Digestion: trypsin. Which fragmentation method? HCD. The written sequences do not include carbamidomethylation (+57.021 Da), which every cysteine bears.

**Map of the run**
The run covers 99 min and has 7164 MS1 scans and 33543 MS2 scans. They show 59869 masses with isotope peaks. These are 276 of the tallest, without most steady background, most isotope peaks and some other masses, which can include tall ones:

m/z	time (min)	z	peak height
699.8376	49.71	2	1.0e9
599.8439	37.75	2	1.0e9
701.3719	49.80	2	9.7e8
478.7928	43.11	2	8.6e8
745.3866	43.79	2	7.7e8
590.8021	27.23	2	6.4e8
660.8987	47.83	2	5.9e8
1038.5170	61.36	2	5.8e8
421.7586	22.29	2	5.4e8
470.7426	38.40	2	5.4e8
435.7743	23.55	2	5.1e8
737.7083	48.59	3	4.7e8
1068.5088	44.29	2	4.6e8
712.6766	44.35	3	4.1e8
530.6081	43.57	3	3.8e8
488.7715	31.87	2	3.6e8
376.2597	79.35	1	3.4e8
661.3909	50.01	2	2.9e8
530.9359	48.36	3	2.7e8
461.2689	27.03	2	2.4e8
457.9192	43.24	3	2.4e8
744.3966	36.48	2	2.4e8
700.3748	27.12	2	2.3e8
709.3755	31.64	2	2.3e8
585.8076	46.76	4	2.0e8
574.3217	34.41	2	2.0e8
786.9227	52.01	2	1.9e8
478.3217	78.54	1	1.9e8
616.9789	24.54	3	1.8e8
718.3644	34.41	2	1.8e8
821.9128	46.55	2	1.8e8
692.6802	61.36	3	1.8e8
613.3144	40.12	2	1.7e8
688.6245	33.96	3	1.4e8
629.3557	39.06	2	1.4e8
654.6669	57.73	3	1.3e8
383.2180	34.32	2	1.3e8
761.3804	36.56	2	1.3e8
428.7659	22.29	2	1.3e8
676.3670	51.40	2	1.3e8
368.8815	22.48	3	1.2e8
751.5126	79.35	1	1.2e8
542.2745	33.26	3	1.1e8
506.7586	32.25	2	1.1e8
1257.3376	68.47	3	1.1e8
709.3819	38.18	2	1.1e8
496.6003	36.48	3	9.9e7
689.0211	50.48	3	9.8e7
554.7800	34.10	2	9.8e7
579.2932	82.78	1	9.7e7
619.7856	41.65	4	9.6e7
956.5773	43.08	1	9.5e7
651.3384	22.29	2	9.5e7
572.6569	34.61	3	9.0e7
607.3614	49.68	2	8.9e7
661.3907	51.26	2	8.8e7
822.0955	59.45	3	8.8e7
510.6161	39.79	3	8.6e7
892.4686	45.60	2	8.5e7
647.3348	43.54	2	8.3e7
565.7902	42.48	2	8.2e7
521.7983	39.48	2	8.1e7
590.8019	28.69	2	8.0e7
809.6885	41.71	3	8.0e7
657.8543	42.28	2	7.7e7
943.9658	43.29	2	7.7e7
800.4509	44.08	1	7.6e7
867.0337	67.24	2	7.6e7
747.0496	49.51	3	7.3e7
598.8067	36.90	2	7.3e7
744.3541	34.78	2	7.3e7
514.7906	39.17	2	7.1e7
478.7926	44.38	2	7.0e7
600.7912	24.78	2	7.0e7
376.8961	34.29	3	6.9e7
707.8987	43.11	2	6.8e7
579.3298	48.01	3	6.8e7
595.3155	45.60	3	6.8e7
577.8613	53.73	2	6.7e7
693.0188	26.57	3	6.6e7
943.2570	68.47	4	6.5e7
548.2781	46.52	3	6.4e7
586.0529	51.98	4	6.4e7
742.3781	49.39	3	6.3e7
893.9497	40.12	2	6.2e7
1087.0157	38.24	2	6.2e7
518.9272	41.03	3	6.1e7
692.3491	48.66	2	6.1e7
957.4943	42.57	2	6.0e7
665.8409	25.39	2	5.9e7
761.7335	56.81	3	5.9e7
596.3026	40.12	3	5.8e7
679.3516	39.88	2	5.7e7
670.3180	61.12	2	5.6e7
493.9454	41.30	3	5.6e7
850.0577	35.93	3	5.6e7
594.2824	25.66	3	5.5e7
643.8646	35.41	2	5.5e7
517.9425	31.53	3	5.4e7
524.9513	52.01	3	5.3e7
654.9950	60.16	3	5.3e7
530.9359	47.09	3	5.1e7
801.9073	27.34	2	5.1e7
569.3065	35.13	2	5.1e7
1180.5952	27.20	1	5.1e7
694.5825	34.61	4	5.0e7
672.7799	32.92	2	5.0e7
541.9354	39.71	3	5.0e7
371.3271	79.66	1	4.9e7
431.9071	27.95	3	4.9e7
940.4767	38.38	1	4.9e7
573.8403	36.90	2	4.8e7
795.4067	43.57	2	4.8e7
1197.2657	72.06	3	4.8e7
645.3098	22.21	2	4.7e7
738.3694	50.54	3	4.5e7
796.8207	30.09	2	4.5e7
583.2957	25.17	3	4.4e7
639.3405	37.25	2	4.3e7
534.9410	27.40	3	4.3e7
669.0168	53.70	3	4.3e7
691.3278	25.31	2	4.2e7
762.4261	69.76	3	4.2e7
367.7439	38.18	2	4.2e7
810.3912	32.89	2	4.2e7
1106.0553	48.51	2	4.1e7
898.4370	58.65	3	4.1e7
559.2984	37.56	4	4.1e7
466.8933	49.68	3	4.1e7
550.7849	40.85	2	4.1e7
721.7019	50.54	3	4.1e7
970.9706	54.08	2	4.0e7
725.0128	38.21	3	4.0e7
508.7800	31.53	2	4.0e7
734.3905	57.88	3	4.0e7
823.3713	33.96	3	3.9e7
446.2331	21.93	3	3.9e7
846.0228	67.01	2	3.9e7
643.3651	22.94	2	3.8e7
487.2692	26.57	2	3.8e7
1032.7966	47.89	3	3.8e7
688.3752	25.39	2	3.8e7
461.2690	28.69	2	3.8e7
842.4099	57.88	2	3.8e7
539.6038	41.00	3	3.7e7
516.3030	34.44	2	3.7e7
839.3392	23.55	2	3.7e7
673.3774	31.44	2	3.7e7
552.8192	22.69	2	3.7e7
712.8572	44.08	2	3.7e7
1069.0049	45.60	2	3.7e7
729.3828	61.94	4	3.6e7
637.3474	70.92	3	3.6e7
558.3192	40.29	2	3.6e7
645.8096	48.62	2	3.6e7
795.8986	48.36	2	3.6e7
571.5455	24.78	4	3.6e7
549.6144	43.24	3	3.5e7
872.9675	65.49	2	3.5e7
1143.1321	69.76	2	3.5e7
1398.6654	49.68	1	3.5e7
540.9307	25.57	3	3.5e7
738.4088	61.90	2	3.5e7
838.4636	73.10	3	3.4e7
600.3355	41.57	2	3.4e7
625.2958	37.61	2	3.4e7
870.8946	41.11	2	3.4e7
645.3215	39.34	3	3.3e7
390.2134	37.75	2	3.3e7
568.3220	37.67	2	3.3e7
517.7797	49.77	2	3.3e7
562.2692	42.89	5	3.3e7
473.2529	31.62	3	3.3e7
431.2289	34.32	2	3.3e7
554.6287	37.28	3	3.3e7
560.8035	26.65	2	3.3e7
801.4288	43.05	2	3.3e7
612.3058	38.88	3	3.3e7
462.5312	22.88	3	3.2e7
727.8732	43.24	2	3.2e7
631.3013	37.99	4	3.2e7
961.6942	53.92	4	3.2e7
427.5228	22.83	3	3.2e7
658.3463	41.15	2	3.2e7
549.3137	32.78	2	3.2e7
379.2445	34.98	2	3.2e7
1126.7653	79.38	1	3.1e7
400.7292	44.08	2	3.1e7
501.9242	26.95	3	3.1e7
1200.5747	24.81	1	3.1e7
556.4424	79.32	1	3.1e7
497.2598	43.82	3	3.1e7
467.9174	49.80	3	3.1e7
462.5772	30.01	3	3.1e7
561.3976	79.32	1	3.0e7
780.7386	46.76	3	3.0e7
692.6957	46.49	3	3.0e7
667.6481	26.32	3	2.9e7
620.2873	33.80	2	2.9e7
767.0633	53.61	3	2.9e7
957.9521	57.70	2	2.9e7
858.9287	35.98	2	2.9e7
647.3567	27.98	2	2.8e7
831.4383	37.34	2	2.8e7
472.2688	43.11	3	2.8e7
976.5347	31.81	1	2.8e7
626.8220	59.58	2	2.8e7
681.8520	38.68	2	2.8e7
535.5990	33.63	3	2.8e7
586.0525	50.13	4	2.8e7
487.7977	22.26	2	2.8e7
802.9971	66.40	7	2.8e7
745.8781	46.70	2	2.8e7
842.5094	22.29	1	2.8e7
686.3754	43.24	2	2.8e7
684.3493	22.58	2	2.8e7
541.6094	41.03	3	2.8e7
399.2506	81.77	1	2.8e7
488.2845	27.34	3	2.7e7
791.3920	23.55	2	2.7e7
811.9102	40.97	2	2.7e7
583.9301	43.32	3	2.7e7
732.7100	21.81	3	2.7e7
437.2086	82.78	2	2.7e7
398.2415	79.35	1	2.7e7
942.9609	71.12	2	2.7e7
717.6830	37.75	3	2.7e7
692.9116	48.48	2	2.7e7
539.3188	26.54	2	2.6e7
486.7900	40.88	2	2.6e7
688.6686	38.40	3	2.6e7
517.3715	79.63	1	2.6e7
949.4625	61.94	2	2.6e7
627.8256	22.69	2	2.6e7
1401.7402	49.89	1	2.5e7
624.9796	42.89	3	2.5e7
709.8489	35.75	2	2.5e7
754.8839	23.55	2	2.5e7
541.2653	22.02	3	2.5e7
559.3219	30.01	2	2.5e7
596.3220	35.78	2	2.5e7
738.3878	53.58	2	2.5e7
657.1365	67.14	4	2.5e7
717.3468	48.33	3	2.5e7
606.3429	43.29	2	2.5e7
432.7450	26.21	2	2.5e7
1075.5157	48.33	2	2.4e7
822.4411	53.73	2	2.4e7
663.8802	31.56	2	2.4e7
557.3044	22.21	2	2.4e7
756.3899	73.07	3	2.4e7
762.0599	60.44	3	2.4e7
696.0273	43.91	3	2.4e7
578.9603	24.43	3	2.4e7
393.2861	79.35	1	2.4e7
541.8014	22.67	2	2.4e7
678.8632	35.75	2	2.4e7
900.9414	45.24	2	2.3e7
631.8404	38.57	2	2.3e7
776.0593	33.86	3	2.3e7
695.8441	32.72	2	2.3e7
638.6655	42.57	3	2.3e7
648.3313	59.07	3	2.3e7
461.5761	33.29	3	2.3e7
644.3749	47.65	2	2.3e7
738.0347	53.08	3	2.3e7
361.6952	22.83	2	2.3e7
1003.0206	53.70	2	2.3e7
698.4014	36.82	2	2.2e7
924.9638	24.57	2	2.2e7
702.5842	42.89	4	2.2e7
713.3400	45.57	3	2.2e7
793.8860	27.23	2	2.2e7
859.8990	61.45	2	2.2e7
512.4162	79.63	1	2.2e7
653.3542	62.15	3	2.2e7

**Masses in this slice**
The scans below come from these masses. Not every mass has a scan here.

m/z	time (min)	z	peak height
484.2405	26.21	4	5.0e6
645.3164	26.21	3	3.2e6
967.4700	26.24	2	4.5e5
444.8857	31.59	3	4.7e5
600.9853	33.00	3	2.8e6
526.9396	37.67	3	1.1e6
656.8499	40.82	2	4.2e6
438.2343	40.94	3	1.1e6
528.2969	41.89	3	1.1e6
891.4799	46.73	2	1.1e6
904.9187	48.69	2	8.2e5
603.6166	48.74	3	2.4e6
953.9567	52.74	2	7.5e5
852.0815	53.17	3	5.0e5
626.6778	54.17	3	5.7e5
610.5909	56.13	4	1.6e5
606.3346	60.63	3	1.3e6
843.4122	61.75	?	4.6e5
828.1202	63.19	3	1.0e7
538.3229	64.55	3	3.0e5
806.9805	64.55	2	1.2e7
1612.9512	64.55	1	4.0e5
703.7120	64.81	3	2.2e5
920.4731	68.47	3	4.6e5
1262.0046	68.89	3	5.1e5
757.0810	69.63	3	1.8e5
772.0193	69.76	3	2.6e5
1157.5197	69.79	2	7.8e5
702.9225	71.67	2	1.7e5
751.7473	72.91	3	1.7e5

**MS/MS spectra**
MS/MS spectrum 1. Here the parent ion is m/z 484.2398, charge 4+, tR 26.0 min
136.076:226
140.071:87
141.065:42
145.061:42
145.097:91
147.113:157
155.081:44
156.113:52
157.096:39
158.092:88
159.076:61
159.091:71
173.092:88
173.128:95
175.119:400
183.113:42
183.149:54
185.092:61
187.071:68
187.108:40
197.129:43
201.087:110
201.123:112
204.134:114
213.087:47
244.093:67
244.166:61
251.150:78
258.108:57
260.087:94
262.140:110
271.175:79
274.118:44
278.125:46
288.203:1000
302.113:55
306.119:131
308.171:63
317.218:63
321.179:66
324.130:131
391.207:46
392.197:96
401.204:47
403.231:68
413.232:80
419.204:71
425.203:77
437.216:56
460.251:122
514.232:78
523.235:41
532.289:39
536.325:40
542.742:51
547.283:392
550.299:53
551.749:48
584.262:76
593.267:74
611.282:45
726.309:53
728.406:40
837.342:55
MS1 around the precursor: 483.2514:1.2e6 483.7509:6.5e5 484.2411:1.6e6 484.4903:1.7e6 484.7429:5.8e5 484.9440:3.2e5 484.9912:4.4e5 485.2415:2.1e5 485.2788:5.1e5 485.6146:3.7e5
Interpretation: EGHLLHNEDGTAISGDIR [0.99]
Assigned peaks: y2 288.203; y1 175.119; y5 547.283; b3 324.130; b3-H2O 306.119; y4 460.251; int. IS 201.123; b7-H2O^2 392.197; int. IS-CO 173.128; int. SGD 260.087; int. TA-CO 145.097; y1-NH3 158.092; int. TA 173.092; y2-NH3 271.175; int. HL 251.150; b9-H2O^2 514.232; b11-H2O^2 593.267; b4-H2O 419.204; b2 187.071; y3 403.231; int. NE 244.093; int. GHL 308.171; a2 159.076; b4 437.216; b5 550.299; b10-H2O^2 542.742; b10^2 551.749; b7^2 401.204; int. TA-H2O 155.081; int. SG 145.061; int. IS-H2O 183.113; b9^2 523.235; b5-H2O 532.289

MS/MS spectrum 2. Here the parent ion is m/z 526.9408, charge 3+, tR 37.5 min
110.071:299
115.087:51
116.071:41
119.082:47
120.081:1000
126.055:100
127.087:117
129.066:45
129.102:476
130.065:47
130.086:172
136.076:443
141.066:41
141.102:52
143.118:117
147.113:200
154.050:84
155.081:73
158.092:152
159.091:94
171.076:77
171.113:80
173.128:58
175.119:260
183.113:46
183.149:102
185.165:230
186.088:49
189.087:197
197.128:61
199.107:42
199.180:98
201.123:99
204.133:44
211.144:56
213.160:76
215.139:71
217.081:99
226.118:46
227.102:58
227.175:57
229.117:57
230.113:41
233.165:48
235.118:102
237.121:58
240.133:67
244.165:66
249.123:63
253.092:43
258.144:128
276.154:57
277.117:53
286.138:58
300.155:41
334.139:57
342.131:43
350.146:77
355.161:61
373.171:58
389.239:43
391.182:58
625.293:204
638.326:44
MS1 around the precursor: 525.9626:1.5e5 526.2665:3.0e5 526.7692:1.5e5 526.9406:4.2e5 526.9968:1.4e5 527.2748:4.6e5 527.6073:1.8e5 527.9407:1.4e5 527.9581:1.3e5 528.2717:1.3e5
Interpretation: no confident match

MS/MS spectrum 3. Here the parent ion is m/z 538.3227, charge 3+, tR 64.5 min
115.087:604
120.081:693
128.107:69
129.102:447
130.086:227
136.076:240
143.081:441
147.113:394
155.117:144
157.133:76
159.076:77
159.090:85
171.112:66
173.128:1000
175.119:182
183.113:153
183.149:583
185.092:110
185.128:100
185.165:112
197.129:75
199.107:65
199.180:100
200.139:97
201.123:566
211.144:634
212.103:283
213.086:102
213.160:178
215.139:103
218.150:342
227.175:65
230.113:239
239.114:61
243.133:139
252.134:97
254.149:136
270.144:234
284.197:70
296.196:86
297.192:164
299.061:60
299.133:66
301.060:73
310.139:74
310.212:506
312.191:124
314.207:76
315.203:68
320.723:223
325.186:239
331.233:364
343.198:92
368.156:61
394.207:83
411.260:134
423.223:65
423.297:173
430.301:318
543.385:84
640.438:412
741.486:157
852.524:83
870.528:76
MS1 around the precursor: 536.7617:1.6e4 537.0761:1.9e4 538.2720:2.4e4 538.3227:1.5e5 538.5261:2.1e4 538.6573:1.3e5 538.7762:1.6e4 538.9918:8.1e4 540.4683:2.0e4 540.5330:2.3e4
Interpretation: AASILSSLETPIVLAK [0.99]
Assigned peaks: a2 115.087; y2-NH3 201.123; int. PIV 310.212; y1-H2O 129.102; b2 143.081; y6 640.438; y1 147.113; y3 331.233; y2 218.150; y4 430.301; b3-H2O 212.103; b3 230.113; b4-H2O 325.186; y1-NH3 130.086; y6^2 320.723; int. PIVL 423.297; y7 741.486; int. TPIV 411.260; int. TPI 312.191; y2-H2O 200.139; b4 343.198; y5 543.385; y8-H2O 852.524; y8 870.528; y3-NH3 314.207; int. VLA 284.197; a4 315.203

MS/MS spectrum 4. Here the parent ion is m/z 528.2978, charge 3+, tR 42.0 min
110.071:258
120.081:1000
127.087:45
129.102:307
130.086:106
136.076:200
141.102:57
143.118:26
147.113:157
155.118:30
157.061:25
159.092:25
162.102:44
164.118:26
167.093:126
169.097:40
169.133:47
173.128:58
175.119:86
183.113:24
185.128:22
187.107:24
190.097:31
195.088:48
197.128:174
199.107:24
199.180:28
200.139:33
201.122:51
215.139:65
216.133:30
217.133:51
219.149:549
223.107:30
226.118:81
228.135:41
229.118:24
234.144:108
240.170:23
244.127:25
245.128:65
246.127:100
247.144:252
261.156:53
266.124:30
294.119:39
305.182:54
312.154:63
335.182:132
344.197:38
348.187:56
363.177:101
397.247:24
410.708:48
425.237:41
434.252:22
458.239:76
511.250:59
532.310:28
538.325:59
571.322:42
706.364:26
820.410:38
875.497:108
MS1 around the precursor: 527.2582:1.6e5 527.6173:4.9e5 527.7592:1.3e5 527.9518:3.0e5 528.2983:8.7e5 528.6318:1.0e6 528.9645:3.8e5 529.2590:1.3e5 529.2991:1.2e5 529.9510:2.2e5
Interpretation: FVVPAGHPFVNIASK [0.99]
Assigned peaks: imm(F) 120.081; a2 219.149; y1-H2O 129.102; imm(H) 110.071; b2 247.144; int. VP 197.128; y1 147.113; int. GH-CO 167.093; y8 875.497; y2 234.144; y1-NH3 130.086; int. PAGH 363.177; int. PAG 226.118; int. PFVN 458.239; int. PF 245.128; int. PA-CO 141.102; y3 305.182; y4-NH3^2 201.122; int. PF-CO 217.133; int. GH 195.088; int. VP-CO 169.133; b6 571.322; int. NI 228.135; int. PA 169.097; int. PFV 344.197; int. NI-CO 200.139; y2-H2O 216.133; int. AGH 266.124; y5 532.310; int. IA 185.128

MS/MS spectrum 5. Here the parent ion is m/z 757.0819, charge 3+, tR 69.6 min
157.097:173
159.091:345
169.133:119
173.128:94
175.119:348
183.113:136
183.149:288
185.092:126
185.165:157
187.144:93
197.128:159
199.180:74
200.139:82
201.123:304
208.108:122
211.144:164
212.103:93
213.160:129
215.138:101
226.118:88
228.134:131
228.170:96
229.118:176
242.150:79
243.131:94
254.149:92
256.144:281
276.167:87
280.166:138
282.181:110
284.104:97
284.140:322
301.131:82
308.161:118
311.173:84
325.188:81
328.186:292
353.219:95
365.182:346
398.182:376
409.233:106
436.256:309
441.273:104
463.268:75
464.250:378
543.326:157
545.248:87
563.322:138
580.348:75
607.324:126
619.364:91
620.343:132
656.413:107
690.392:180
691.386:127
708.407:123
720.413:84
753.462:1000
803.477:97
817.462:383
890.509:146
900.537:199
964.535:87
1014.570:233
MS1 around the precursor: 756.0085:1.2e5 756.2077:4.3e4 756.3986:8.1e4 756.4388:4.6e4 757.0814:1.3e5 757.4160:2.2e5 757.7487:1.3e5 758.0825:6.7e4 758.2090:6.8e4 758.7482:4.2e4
Interpretation: QPVGVVGAISPWNFPLAM(ox)ITR [0.90]
Assigned peaks: y7-CH4SO 753.462; y7 817.462; b5-NH3 464.250; int. PWN 398.182; y1 175.119; b4-NH3 365.182; imm(W) 159.091; y9-CH4SO 1014.570; y8-CH4SO 900.537; b8-H2O 690.392; y5-CH4SO 543.326; b10-H2O 890.509; b6-NH3 563.322; b7-NH3 620.343; int. VGA 228.134; b8-NH3 691.386; y5 607.324; b8 708.407; b2-H2O 208.108; b3-NH3 308.161; int. PLA 282.181; y6-CH4SO 656.413; y7^2 409.233; b9-H2O 803.477; int. PVGV 353.219; int. PVG 254.149; b7-H2O 619.364; b2 226.118; int. PWNF 545.248; y8 964.535; y2 276.167; y6 720.413; b3 325.188; int. GAI 242.150; b5-H2O 463.268; b6 580.348

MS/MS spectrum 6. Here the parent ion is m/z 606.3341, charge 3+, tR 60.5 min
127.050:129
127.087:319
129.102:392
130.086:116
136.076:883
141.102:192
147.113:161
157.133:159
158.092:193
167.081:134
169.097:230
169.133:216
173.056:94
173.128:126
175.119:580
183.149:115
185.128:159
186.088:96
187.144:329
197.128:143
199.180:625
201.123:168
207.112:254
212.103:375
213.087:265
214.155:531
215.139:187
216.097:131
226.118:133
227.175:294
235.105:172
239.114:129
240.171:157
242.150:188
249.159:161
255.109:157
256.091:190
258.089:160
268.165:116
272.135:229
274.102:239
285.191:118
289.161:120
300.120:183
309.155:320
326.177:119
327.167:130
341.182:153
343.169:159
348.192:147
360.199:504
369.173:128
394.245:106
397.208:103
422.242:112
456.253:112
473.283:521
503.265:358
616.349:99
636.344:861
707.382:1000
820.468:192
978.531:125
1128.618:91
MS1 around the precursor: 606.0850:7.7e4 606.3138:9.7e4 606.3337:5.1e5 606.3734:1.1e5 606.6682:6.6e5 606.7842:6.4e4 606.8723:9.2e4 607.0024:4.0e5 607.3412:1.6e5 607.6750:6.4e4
Interpretation: unassigned

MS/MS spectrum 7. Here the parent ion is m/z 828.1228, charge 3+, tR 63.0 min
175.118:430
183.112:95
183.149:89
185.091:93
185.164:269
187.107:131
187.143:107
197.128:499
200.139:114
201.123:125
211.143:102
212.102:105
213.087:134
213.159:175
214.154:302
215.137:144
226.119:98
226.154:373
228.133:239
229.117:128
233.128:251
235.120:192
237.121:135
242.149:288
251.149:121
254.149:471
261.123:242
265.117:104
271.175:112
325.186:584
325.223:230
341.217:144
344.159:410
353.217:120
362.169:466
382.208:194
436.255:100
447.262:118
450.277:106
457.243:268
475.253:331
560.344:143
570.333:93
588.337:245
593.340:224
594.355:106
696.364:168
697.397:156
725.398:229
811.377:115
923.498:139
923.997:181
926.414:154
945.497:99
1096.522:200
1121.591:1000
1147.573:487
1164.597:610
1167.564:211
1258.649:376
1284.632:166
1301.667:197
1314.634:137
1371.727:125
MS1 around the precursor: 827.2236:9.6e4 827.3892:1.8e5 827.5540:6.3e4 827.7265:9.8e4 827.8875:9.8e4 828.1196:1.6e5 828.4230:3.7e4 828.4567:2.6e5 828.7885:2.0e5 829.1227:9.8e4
Interpretation: none found

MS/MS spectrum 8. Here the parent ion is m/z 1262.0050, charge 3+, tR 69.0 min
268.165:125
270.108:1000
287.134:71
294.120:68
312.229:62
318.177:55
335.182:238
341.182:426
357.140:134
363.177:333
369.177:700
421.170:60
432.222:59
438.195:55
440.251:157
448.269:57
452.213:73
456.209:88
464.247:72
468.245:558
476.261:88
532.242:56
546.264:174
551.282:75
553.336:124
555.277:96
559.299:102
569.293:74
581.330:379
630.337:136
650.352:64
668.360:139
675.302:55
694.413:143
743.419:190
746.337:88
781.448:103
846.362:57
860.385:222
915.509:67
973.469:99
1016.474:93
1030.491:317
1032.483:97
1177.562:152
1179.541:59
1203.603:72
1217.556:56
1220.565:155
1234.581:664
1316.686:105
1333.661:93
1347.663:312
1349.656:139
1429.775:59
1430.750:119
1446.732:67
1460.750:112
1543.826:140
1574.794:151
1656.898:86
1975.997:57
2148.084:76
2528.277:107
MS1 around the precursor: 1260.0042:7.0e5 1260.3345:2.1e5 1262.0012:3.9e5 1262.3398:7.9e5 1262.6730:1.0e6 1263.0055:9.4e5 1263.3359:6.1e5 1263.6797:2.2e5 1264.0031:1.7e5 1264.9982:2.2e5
Interpretation: no confident match

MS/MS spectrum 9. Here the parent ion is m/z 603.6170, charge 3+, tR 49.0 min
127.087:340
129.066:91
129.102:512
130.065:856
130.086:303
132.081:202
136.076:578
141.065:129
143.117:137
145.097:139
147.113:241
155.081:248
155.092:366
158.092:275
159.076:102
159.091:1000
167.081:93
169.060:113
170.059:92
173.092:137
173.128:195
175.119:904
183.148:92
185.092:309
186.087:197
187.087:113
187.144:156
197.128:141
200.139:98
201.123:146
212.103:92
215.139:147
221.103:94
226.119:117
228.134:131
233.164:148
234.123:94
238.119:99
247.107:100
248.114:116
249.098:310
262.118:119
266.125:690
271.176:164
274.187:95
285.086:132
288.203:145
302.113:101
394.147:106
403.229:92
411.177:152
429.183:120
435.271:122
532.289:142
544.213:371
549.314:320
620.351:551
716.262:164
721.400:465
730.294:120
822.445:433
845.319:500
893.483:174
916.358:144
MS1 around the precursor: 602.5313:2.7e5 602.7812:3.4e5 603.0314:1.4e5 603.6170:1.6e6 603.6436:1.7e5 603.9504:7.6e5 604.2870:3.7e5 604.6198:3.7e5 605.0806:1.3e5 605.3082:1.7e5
Interpretation: HQYDWDAATTANFLR [0.99]
Assigned peaks: imm(W) 159.091; y1 175.119; b2 266.125; imm(Y) 136.076; y5 620.351; b6 845.319; y6 721.400; y7 822.445; b4 544.213; y4 549.314; b2-NH3 249.098; y1-NH3 158.092; int. AT-H2O 155.081; int. AN 186.087; y8 893.483; y2-NH3 271.176; b3-H2O 411.177; y2 288.203; b7 916.358; y4-NH3 532.289; int. AT-CO 145.097; int. AT 173.092; y3 435.271; b5 730.294; b3 429.183; int. NF 262.118; b2-H2O 248.114; int. DW 302.113; int. NF-CO 234.123

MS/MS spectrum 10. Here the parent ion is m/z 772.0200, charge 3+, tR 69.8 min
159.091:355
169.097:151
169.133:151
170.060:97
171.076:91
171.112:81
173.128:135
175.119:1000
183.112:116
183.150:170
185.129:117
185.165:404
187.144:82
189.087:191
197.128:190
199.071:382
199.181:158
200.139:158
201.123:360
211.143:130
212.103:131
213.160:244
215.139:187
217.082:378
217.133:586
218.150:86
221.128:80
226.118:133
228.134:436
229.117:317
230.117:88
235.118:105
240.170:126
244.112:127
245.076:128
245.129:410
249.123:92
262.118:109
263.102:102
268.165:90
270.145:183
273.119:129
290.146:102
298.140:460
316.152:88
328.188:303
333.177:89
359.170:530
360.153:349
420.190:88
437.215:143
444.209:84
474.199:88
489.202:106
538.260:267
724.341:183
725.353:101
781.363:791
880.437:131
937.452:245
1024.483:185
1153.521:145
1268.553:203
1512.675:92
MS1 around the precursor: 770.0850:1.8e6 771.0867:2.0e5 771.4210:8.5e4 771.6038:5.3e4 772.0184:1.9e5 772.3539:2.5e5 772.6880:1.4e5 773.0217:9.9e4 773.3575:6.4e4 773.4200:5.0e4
Interpretation: DTVQPFNPFDESGVGWTFDR [0.99]
Assigned peaks: y1 175.119; y6 781.363; int. PF-CO 217.133; int. PFN 359.170; b3-H2O 298.140; int. VQ 228.134; int. PF 245.129; b2-H2O 199.071; b2 217.082; int. TV 201.123; imm(W) 159.091; int. PFD 360.153; y4 538.260; y8 937.452; y11 1268.553; a2 189.087; y9 1024.483; y5 724.341; int. VQ-CO 200.139; y10 1153.521; y3 437.215; int. TV-CO 173.128; int. QP 226.118; int. NP 212.103; y7 880.437; y2-NH3 273.119; int. DE 245.076; int. TV-H2O 183.112; int. FN 262.118; y2 290.146; int. FD 263.102; y13 1512.675; int. TF 249.123; int. NPFD 474.199; y3-NH3 420.190; b3 316.152; b4 444.209; int. TF-CO 221.128

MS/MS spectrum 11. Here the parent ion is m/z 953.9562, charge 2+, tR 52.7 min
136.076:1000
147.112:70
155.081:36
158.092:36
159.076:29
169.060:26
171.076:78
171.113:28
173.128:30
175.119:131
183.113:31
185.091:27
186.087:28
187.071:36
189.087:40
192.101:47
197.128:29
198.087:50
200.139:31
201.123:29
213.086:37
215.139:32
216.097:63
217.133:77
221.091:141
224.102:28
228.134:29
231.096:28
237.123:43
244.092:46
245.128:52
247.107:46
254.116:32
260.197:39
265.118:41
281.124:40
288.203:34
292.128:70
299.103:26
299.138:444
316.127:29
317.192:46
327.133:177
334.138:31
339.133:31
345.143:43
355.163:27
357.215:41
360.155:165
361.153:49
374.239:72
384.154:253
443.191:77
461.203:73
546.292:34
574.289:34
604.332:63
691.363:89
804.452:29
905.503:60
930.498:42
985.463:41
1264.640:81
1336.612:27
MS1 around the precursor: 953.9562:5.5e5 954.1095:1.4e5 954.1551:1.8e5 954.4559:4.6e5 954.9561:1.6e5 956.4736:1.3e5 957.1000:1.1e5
Interpretation: YYGASTPFDTLSTENLK [0.99]
Assigned peaks: imm(Y) 136.076; a2 299.138; b3 384.154; b2 327.133; int. PFD 360.155; int. YG 221.091; y6 691.363; y11 1264.640; int. ST-H2O 171.076; int. PF-CO 217.133; int. TPFD 461.203; y3 374.239; y1 147.112; int. YGA 292.128; y5 604.332; int. GAS 216.097; y8 905.503; int. PF 245.128; int. GAS-H2O 198.087; int. EN 244.092; int. TEN 345.143; y3-NH3 357.215; int. ST 189.087; y2 260.197; int. TE-H2O 213.086; int. PFDTL 574.289; int. TL 215.139; int. NL-CO 200.139; int. LS-H2O 183.113; int. LS-CO 173.128; int. NL 228.134; y7 804.452; int. LS 201.123; int. TL-H2O 197.128; int. AS 159.076; int. TE 231.096

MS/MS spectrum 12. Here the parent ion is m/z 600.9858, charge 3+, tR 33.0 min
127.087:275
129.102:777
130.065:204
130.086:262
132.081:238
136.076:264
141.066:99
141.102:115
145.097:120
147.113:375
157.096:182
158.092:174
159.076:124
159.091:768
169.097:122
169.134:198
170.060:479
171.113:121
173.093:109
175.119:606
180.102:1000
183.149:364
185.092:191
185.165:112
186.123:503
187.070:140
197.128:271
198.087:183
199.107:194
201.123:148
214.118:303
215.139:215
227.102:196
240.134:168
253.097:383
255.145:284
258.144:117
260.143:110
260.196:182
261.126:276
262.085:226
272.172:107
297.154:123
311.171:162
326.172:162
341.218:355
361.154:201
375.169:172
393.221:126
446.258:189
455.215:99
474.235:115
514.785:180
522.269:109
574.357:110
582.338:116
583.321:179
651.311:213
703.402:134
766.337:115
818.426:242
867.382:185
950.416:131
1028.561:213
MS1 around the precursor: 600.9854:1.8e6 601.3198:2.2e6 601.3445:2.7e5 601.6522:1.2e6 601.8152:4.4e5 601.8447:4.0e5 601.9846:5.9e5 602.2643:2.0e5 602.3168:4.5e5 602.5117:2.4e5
Interpretation: IM(ox)NVIGEPIDEKGELK [0.99]
Assigned peaks: y1-H2O 129.102; y1 147.113; b2 261.126; b2-CH4SO 197.128; y1-NH3 130.086; y7 818.426; y9 1028.561; y4 446.258; y2 260.196; y9^2 514.785; b3 375.169; b3-CH4SO 311.171; y6 703.402; b4 474.235; y5 574.357

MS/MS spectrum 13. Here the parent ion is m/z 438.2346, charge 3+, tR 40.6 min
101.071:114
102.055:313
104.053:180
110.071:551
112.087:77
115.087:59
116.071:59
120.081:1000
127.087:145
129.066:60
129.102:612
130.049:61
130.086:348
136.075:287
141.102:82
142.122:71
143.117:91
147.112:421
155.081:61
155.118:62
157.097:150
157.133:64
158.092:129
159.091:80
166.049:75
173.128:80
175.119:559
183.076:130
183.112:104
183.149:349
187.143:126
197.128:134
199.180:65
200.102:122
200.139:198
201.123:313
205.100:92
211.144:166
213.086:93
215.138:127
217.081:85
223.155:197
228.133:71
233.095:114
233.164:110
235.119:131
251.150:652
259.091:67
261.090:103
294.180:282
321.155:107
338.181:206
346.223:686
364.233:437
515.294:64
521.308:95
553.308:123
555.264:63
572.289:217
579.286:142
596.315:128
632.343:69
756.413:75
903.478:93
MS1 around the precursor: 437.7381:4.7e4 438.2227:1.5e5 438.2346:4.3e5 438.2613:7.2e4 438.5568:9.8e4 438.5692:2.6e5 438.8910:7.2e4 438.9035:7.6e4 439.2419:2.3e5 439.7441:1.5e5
Interpretation: HLLPDSENIFK [0.99]
Assigned peaks: imm(F) 120.081; b3-H2O 346.223; b2 251.150; y1-H2O 129.102; imm(H) 110.071; b3 364.233; y1 147.112; y1-NH3 130.086; imm(E) 102.055; y2 294.180; a2 223.155; y4 521.308; y5-H2O 632.343

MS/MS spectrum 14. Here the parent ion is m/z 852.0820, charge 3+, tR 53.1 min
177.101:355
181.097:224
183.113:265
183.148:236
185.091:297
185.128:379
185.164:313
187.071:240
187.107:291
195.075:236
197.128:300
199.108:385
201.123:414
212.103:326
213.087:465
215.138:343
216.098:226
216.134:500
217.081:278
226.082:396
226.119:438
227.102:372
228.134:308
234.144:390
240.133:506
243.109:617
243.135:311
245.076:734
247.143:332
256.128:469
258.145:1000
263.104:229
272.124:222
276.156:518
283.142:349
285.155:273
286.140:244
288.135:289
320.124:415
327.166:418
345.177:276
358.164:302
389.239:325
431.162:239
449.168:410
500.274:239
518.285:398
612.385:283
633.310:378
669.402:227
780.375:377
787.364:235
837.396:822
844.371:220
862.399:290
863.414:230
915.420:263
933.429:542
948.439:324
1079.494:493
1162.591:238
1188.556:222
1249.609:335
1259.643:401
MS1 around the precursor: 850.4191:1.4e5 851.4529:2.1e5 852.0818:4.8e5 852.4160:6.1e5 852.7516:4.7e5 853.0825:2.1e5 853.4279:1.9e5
Interpretation: SKETETWAVSSVGINQGFDEIEK [0.99]
Assigned peaks: y2-H2O 258.145; y7 837.396; b8 933.429; y2 276.156; b2 216.134; y9 1079.494; b3-H2O 327.166; int. GFD 320.124; int. GFDE 449.168; y4 518.285; b2-NH3 199.108; y5 633.310; y6 780.375; y11 1249.609; y3 389.239; y8-NH3 948.439; b7 862.399; b5^2 288.135; b3 345.177; int. GIN 285.155; b8-H2O 915.420; y4-H2O 500.274; b11-H2O 1188.556; b7-H2O 844.371

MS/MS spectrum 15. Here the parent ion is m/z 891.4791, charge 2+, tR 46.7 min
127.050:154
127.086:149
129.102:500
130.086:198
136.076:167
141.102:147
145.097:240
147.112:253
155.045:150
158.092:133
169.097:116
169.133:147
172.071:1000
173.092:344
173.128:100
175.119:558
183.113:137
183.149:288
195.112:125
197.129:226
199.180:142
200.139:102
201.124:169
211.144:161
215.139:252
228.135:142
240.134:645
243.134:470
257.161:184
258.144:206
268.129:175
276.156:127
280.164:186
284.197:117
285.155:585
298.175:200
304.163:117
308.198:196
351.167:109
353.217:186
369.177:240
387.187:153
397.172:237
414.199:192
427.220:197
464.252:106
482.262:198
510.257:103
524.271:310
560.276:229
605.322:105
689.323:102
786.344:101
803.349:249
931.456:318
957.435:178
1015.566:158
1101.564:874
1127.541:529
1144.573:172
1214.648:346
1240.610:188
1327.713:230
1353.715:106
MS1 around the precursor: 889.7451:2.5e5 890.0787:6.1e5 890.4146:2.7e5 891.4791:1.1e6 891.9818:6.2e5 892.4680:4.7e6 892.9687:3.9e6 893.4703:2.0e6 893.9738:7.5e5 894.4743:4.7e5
Interpretation: TAAPPLTDPVTLTVEEK [0.90]
Assigned peaks: y1-H2O 129.102; b2 173.092; y1 147.112; a2 145.097; y12-NH3 1327.713; y2-H2O 258.144; y1-NH3 130.086; y9 1015.566; y3-H2O 387.187; y2 276.156; y5 605.322

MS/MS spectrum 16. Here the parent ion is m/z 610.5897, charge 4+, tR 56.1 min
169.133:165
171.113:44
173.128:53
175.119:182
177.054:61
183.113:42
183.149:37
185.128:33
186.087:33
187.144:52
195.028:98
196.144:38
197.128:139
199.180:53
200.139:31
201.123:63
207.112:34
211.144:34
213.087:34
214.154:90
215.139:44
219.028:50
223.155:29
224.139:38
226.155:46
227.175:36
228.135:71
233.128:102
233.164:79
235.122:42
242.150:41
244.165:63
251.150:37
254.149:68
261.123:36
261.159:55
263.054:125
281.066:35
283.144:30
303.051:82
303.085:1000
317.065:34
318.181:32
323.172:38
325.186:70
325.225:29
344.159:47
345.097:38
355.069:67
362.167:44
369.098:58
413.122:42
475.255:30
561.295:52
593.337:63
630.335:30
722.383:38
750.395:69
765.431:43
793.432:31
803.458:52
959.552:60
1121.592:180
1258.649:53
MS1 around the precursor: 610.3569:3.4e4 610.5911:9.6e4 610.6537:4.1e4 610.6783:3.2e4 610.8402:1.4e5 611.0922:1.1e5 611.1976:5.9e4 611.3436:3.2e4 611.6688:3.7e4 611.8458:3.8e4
Interpretation: VGPVQLPYTLLHPSSKEGLTFR [0.90]
Assigned peaks: y1 175.119; y10 1121.592; b3 254.149; y5 593.337; y11 1258.649; y10^2 561.295; a3 226.155; y6 722.383; y14^2 793.432

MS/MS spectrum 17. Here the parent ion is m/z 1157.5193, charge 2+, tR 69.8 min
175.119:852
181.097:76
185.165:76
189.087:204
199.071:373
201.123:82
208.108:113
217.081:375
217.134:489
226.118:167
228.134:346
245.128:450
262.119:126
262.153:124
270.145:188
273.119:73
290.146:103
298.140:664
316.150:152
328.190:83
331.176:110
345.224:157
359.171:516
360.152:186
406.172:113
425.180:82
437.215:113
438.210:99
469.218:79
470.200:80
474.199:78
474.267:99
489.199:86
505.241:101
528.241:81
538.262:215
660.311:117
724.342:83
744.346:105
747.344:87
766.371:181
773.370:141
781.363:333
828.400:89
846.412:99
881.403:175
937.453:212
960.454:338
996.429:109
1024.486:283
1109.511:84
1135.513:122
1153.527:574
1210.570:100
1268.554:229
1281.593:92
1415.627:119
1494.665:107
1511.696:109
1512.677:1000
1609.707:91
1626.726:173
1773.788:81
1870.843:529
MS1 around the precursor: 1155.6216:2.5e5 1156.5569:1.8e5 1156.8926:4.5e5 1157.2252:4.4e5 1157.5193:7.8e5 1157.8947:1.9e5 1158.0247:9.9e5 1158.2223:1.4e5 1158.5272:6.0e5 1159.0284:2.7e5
Same neutral mass as scan 10, in a different charge state and at about the same time. Recurring here: scan 10's y4, y5, y6, y8, y9, y10, y11 and y13.
Interpretation: DTVQPFNPFDESGVGWTFDR [0.99]
Assigned peaks: y13 1512.677; y1 175.119; b3-H2O 298.140; y10 1153.527; y16 1870.843; int. PFN 359.171; int. PF-CO 217.134; int. PF 245.128; b2 217.081; b2-H2O 199.071; int. VQ 228.134; y6 781.363; y9 1024.486; y11 1268.554; y4 538.262; y8 937.453; a2 189.087; y14 1626.726; int. QP 226.118; b3 316.150; int. FN 262.119; y10-H2O 1135.513; y12 1415.627; y3 437.215; y13-H2O 1494.665; y2 290.146; int. PFDE 489.199; y5 724.342; int. TV 201.123; y15 1773.788; int. NPFD 474.199; y2-NH3 273.119

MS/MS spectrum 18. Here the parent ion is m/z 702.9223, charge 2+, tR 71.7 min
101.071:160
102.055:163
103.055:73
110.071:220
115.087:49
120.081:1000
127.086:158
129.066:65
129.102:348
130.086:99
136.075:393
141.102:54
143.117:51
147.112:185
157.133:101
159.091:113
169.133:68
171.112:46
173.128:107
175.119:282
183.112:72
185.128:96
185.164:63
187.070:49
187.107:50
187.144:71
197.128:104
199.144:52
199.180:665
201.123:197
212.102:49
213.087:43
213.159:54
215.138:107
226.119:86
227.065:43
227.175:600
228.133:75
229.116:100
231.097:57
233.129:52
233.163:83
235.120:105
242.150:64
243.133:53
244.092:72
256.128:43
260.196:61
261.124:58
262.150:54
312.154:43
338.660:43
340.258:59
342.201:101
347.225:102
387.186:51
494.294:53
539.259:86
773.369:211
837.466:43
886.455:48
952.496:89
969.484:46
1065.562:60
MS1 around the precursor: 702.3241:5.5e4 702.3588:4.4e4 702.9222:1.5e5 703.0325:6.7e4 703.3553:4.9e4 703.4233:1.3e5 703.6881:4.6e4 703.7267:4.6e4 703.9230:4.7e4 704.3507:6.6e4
Interpretation: LLLLDLTEFSLK [0.99]
Assigned peaks: imm(F) 120.081; a2 199.180; b2 227.175; y1-H2O 129.102; y1 147.112; imm(E) 102.055; y3 347.225; int. LLD 342.201; y1-NH3 130.086; y8 952.496; y2 260.196; b3 340.258; y4 494.294; y7 837.466

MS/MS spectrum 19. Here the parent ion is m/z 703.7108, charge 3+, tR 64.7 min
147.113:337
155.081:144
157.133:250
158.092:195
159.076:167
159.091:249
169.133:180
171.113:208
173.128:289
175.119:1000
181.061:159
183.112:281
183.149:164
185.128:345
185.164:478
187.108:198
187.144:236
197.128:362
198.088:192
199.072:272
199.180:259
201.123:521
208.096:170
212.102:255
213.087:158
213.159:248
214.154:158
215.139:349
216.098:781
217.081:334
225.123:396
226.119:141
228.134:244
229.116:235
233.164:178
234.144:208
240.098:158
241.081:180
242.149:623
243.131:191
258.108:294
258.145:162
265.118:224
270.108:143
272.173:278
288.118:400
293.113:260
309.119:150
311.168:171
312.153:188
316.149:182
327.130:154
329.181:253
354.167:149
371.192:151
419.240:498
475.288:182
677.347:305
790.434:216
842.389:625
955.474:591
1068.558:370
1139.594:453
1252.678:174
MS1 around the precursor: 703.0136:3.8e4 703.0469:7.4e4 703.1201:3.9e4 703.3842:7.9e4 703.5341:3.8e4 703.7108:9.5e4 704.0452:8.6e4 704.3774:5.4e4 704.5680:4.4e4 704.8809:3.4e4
Interpretation: IQSQLSEALAIIGNHDFPR [0.99]
Assigned peaks: y1 175.119; y7 842.389; b2 242.149; y8 955.474; y3 419.240; y10 1139.594; int. SEA 288.118; b2-NH3 225.123; y9 1068.558; y2 272.173; b3 329.181; y1-NH3 158.092; b3-NH3 312.153; y11 1252.678; b3-H2O 311.168; a2 214.154; int. SEA-H2O 270.108

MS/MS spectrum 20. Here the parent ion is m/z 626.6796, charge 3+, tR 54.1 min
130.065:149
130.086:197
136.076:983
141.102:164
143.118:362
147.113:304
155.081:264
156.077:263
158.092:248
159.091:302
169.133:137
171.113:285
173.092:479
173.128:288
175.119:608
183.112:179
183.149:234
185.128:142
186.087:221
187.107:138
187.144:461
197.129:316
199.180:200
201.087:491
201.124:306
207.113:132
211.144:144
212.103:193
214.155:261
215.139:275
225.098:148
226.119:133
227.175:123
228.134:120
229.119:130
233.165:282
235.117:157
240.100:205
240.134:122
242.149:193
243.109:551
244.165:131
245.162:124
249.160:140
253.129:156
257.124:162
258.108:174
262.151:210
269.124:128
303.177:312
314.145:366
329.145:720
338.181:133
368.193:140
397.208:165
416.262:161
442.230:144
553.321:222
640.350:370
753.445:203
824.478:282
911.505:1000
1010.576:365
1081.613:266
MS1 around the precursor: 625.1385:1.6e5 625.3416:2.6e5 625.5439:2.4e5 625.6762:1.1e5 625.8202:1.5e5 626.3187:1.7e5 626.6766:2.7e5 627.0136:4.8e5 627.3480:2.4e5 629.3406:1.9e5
Interpretation: AEQLLGGQAVSALSHIAGR [0.99]
Assigned peaks: y9 911.505; b3 329.145; y1 175.119; int. GGQ 243.109; b2 201.087; a2 173.092; y6 640.350; int. GGQA 314.145; y10 1010.576; y3 303.177; y8 824.478; y11 1081.613; y1-NH3 158.092; y5 553.321; int. IAG 242.149; int. GQA 257.124; y4 416.262; b4 442.230; int. LSH 338.181; int. LGG 228.134

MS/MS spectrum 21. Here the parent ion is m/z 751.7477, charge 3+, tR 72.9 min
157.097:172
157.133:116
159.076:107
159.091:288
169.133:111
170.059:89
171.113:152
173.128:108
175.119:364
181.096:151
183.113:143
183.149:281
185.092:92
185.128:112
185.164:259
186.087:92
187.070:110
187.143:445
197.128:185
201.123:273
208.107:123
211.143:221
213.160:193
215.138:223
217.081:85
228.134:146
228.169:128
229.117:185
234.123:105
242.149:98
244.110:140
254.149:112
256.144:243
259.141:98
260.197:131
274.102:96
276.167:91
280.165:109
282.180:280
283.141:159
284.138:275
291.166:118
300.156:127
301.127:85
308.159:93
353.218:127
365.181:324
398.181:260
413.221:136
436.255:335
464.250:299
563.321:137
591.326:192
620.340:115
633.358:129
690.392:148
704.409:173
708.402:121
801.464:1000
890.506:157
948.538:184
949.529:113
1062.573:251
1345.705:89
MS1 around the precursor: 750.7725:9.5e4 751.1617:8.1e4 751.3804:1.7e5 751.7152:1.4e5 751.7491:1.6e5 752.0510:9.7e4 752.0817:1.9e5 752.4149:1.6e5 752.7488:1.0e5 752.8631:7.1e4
Compared with scan 5, this peptide measures about 16.00 Da lighter. Recurring here: that scan's b8, y1 and y2. Shifted by that mass: that scan's y5 to 591.326, y6 to 704.409, y7 to 801.464, y8 to 948.538.
Interpretation: QPVGVVGAISPWNFPLAMITR [0.90]
Assigned peaks: y7 801.464; y1 175.119; b4-NH3 365.181; b5-NH3 464.250; imm(W) 159.091; int. PLA 282.180; int. PWN 398.181; y9 1062.573; y5 591.326; y8 948.538; y6 704.409; b10-H2O 890.506; b8-H2O 690.392; int. VGA 228.134; b6-NH3 563.321; int. PLAM 413.221; int. PVGV 353.218; b2-H2O 208.107; b8 708.402; b7-NH3 620.340; int. PVG 254.149; y2-NH3 259.141; int. GAI 242.149; b3-NH3 308.159; y2 276.167; y11 1345.705

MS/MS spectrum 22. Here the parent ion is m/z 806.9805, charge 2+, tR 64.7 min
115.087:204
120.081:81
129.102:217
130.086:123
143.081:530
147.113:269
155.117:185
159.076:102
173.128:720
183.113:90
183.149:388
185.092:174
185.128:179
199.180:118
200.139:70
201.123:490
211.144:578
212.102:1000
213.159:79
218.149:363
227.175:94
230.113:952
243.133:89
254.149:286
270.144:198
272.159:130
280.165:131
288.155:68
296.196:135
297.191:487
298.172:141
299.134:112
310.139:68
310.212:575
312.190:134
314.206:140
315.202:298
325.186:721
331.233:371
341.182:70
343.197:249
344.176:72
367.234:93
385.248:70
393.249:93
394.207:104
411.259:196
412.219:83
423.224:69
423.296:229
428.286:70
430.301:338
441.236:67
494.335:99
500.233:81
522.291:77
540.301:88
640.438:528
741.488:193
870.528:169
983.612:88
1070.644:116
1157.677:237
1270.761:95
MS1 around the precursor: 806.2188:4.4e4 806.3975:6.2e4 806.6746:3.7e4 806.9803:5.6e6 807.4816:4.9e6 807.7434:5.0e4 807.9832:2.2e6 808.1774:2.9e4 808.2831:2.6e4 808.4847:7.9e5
The same neutral mass as scan 3, in a different charge state and at about the same time. Shared peaks include scan 3's b4, y1, y2, y3, y4, y6, y7 and y8.
Interpretation: AASILSSLETPIVLAK [0.99]
Assigned peaks: b3-H2O 212.102; b3 230.113; b4-H2O 325.186; int. PI 211.144; int. PIV 310.212; b2 143.081; y6 640.438; y2-NH3 201.123; int. PI-CO 183.149; y3 331.233; y2 218.149; y4 430.301; a4 315.202; int. ASI-H2O 254.149; y1 147.113; b4 343.197; y11 1157.677; int. PIVL 423.296; y1-H2O 129.102; a2 115.087; int. LSS-H2O 270.144; int. TPIV 411.259; y7 741.488; int. LA 185.128; y8 870.528; y3-NH3 314.206; int. TPI 312.190; int. ASI 272.159; y1-NH3 130.086; int. IL-CO 199.180; y10 1070.644; int. AS 159.076; int. PIVLA 494.335; y12 1270.761; int. IL 227.175; int. LE 243.133; y9 983.612; int. IV 213.159; y2-H2O 200.139; int. LSS 288.155; int. LETP 441.236

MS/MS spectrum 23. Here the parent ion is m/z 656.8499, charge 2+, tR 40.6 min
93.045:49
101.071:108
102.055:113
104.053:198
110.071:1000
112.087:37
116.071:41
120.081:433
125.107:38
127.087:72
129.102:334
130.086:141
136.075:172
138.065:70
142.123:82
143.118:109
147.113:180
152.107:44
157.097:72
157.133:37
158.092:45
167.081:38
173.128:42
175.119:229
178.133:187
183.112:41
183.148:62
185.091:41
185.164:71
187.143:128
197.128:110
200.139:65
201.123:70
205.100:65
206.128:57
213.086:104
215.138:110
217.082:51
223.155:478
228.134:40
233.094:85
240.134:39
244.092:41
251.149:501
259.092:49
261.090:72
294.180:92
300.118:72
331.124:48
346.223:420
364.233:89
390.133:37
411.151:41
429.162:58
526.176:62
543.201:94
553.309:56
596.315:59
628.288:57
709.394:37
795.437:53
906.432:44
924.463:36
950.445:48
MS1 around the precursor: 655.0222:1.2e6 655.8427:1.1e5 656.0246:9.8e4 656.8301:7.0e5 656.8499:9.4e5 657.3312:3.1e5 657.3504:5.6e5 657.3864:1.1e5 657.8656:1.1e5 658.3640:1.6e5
Same neutral mass as scan 13, at another charge and at about the same time. Shared peaks include scan 13's b2, b3, y1 and y2.
Interpretation: HLLPDSENIFK [0.99]
Assigned peaks: imm(H) 110.071; b2 251.149; a2 223.155; imm(F) 120.081; b3-H2O 346.223; y1-H2O 129.102; y1 147.113; y1-NH3 130.086; imm(E) 102.055; int. PD 213.086; int. PDSEN 543.201; y2 294.180; b3 364.233; int. PDS 300.118; int. NI-CO 200.139; int. PDSE 429.162; int. SE 217.082; int. SEN 331.124; b8 906.432; int. PD-CO 185.091; int. EN 244.092; int. NI 228.134

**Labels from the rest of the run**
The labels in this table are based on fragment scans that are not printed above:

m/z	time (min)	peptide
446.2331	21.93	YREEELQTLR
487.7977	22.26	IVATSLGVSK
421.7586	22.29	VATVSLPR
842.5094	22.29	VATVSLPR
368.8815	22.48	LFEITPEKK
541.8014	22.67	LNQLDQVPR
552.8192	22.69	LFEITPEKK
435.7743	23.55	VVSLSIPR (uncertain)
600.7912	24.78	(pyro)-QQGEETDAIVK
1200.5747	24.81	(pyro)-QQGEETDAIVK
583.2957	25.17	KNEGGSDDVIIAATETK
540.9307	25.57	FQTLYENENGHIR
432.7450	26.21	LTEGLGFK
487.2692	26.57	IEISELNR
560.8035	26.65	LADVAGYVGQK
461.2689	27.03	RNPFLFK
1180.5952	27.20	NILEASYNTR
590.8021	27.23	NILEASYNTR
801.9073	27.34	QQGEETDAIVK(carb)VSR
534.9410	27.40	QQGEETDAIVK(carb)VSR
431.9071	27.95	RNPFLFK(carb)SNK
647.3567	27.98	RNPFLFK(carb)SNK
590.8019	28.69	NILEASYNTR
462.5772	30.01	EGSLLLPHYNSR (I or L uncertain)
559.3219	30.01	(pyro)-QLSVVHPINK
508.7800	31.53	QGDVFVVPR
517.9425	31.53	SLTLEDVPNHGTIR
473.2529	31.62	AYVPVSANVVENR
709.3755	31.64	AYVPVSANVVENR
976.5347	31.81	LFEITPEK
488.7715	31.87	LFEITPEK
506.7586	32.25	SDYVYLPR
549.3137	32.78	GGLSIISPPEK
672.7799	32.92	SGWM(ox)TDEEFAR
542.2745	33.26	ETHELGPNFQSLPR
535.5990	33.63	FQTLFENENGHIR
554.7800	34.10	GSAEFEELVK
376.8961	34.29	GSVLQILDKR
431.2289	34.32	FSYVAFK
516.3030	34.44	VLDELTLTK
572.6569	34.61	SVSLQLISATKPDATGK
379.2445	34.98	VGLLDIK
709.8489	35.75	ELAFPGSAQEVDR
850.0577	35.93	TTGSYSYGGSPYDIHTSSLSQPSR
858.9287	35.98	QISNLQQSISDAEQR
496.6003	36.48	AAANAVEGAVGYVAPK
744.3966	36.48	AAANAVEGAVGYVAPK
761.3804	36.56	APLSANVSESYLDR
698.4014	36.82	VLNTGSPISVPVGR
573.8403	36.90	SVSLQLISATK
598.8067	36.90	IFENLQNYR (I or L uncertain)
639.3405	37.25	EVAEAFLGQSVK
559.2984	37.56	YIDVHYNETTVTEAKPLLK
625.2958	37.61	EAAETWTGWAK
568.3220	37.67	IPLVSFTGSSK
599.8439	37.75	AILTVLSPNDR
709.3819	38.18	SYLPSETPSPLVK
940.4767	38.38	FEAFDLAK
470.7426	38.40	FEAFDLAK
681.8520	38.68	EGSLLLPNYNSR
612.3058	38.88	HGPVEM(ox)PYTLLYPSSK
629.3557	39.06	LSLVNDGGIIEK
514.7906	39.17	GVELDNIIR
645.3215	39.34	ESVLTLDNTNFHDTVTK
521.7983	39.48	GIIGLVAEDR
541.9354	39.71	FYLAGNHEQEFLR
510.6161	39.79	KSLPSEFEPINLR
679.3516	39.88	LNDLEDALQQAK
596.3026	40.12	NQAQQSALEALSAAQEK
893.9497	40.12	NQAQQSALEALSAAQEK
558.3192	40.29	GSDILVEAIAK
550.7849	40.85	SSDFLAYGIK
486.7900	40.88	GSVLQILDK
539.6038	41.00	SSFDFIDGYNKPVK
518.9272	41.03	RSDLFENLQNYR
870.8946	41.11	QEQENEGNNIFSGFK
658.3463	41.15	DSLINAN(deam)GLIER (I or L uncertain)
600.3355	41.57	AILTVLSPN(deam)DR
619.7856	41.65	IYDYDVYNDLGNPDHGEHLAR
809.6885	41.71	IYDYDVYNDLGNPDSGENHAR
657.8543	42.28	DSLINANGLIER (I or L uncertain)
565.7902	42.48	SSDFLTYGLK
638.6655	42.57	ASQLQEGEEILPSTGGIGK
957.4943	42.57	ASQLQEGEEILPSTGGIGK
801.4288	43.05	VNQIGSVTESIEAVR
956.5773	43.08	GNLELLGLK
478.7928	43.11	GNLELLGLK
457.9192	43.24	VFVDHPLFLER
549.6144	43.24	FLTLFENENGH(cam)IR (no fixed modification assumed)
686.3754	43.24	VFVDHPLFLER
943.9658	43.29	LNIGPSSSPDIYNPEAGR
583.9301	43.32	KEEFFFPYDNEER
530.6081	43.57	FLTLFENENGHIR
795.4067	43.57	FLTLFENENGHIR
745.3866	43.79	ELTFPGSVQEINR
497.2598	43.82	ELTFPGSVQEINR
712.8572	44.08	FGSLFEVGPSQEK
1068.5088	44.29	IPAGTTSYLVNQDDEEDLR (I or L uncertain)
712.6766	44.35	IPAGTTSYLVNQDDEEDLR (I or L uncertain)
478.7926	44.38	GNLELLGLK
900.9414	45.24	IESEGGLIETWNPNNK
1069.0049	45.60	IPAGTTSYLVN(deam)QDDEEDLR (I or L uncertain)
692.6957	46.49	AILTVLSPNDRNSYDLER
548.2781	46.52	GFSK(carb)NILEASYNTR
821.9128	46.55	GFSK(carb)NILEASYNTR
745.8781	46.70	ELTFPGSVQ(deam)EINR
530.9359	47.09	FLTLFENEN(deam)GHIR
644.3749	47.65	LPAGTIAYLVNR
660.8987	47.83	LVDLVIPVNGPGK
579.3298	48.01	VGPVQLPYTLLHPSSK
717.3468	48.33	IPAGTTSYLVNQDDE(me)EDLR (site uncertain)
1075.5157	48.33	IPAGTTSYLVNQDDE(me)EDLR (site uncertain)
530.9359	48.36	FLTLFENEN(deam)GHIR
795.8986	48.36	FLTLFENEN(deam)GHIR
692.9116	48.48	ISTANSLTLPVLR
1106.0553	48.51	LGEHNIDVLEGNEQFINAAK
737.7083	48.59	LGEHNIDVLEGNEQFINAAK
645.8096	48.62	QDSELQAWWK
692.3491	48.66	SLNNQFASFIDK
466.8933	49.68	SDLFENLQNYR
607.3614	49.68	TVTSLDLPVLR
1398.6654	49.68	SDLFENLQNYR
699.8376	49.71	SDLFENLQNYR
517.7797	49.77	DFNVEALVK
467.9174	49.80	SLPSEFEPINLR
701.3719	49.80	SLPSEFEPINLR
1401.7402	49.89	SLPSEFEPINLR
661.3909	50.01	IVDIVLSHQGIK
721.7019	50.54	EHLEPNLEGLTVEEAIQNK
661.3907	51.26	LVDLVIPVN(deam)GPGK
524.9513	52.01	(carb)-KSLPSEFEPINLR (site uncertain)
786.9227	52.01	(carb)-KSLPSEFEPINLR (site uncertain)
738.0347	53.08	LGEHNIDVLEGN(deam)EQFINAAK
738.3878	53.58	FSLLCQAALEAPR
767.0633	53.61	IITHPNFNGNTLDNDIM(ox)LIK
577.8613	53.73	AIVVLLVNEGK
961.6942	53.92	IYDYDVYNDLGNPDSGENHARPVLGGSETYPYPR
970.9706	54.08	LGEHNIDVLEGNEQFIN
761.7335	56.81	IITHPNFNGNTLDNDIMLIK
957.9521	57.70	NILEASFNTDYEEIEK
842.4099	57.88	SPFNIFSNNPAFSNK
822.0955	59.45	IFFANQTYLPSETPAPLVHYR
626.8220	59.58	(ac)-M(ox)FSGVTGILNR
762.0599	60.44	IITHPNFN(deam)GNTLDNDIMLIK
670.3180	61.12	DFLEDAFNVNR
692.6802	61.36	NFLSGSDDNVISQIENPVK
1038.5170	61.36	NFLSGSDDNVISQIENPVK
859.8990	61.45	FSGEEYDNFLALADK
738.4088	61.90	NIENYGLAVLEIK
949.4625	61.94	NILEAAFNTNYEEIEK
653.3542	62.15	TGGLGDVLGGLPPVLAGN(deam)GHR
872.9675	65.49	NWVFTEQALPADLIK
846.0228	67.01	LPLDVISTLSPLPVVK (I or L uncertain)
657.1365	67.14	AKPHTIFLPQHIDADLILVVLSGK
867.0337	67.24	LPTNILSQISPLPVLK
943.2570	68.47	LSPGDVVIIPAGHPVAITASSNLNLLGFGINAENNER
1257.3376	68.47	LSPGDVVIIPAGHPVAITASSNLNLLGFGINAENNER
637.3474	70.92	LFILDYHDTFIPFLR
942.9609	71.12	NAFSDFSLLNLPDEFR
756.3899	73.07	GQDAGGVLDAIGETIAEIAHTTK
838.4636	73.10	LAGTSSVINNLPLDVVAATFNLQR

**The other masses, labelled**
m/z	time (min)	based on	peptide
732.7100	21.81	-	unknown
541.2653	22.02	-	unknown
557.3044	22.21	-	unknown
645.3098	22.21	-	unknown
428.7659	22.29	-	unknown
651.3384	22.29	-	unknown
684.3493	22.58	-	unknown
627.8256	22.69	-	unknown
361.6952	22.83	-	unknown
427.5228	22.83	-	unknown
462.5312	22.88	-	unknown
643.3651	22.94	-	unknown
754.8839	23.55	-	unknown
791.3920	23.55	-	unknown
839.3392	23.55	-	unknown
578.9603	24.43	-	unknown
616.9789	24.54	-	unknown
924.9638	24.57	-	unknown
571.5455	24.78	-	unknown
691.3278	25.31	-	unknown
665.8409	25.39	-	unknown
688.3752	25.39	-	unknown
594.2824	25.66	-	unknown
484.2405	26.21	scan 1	EGHLLHNEDGTAISGDIR
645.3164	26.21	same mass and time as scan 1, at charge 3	EGHLLHNEDGTAISGDIR
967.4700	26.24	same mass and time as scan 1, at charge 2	EGHLLHNEDGTAISGDIR
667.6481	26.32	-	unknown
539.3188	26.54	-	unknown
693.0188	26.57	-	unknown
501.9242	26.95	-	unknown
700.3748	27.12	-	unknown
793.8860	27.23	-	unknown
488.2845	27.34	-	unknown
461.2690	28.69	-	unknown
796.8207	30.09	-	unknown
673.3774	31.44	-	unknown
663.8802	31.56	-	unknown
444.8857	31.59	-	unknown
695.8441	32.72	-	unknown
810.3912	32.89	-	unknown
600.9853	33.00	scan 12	IM(ox)NVIGEPIDEKGELK
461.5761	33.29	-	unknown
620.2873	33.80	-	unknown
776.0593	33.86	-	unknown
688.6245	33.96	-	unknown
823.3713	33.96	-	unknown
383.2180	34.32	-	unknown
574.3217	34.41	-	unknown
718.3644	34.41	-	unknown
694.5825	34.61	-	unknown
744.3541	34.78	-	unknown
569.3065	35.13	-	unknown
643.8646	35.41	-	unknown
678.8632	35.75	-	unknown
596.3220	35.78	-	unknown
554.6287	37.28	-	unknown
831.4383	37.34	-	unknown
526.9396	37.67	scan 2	unknown
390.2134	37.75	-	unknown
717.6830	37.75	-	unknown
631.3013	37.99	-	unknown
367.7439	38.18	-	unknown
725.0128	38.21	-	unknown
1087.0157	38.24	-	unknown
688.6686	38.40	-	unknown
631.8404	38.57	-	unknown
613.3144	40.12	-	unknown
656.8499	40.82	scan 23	HLLPDSENIFK
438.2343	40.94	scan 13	HLLPDSENIFK
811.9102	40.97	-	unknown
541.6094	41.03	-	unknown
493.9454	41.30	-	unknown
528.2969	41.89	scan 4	FVVPAGHPFVNIASK
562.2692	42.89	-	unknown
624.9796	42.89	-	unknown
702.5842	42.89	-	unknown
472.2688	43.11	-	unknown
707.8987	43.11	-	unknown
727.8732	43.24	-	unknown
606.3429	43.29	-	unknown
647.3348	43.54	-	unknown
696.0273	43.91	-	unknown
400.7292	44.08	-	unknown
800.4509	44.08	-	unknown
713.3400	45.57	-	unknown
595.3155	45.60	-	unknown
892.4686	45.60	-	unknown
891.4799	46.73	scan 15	TAAPPLTDPVTLTVEEK
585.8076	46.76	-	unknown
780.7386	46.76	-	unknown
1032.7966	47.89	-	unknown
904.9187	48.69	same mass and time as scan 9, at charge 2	HQYDWDAATTANFLR
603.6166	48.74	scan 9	HQYDWDAATTANFLR
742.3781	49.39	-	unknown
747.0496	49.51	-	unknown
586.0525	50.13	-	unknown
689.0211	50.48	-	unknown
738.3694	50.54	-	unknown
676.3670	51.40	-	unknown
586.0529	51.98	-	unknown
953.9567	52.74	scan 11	YYGASTPFDTLSTENLK
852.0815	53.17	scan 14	SKETETWAVSSVGINQGFDEIEK
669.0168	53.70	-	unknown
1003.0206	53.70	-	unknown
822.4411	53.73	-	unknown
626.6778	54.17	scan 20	AEQLLGGQAVSALSHIAGR
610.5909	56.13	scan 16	VGPVQLPYTLLHPSSKEGLTFR
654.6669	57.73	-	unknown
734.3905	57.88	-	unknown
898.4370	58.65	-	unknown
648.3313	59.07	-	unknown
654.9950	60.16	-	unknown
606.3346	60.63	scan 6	unknown
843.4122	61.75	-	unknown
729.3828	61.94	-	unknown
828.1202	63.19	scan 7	unknown
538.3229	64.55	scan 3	AASILSSLETPIVLAK
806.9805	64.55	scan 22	AASILSSLETPIVLAK
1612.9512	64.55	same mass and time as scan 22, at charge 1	AASILSSLETPIVLAK
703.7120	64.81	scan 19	IQSQLSEALAIIGNHDFPR
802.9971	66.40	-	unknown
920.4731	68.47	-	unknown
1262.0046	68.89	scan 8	unknown
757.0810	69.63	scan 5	QPVGVVGAISPWNFPLAM(ox)ITR
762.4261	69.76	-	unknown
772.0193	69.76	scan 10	DTVQPFNPFDESGVGWTFDR
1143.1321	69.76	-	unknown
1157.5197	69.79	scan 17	DTVQPFNPFDESGVGWTFDR
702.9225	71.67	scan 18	LLLLDLTEFSLK
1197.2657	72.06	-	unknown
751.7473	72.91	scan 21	QPVGVVGAISPWNFPLAMITR
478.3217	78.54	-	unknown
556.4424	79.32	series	likely an ethoxylated polymer, one of a series 44.026 Da apart in neutral mass
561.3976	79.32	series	likely an ethoxylated polymer, one of a series 44.026 Da apart in neutral mass
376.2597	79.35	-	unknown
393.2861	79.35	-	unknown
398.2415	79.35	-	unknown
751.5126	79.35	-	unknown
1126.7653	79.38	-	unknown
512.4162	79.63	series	likely an ethoxylated polymer, one of a series 44.026 Da apart in neutral mass
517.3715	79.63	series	likely an ethoxylated polymer, one of a series 44.026 Da apart in neutral mass
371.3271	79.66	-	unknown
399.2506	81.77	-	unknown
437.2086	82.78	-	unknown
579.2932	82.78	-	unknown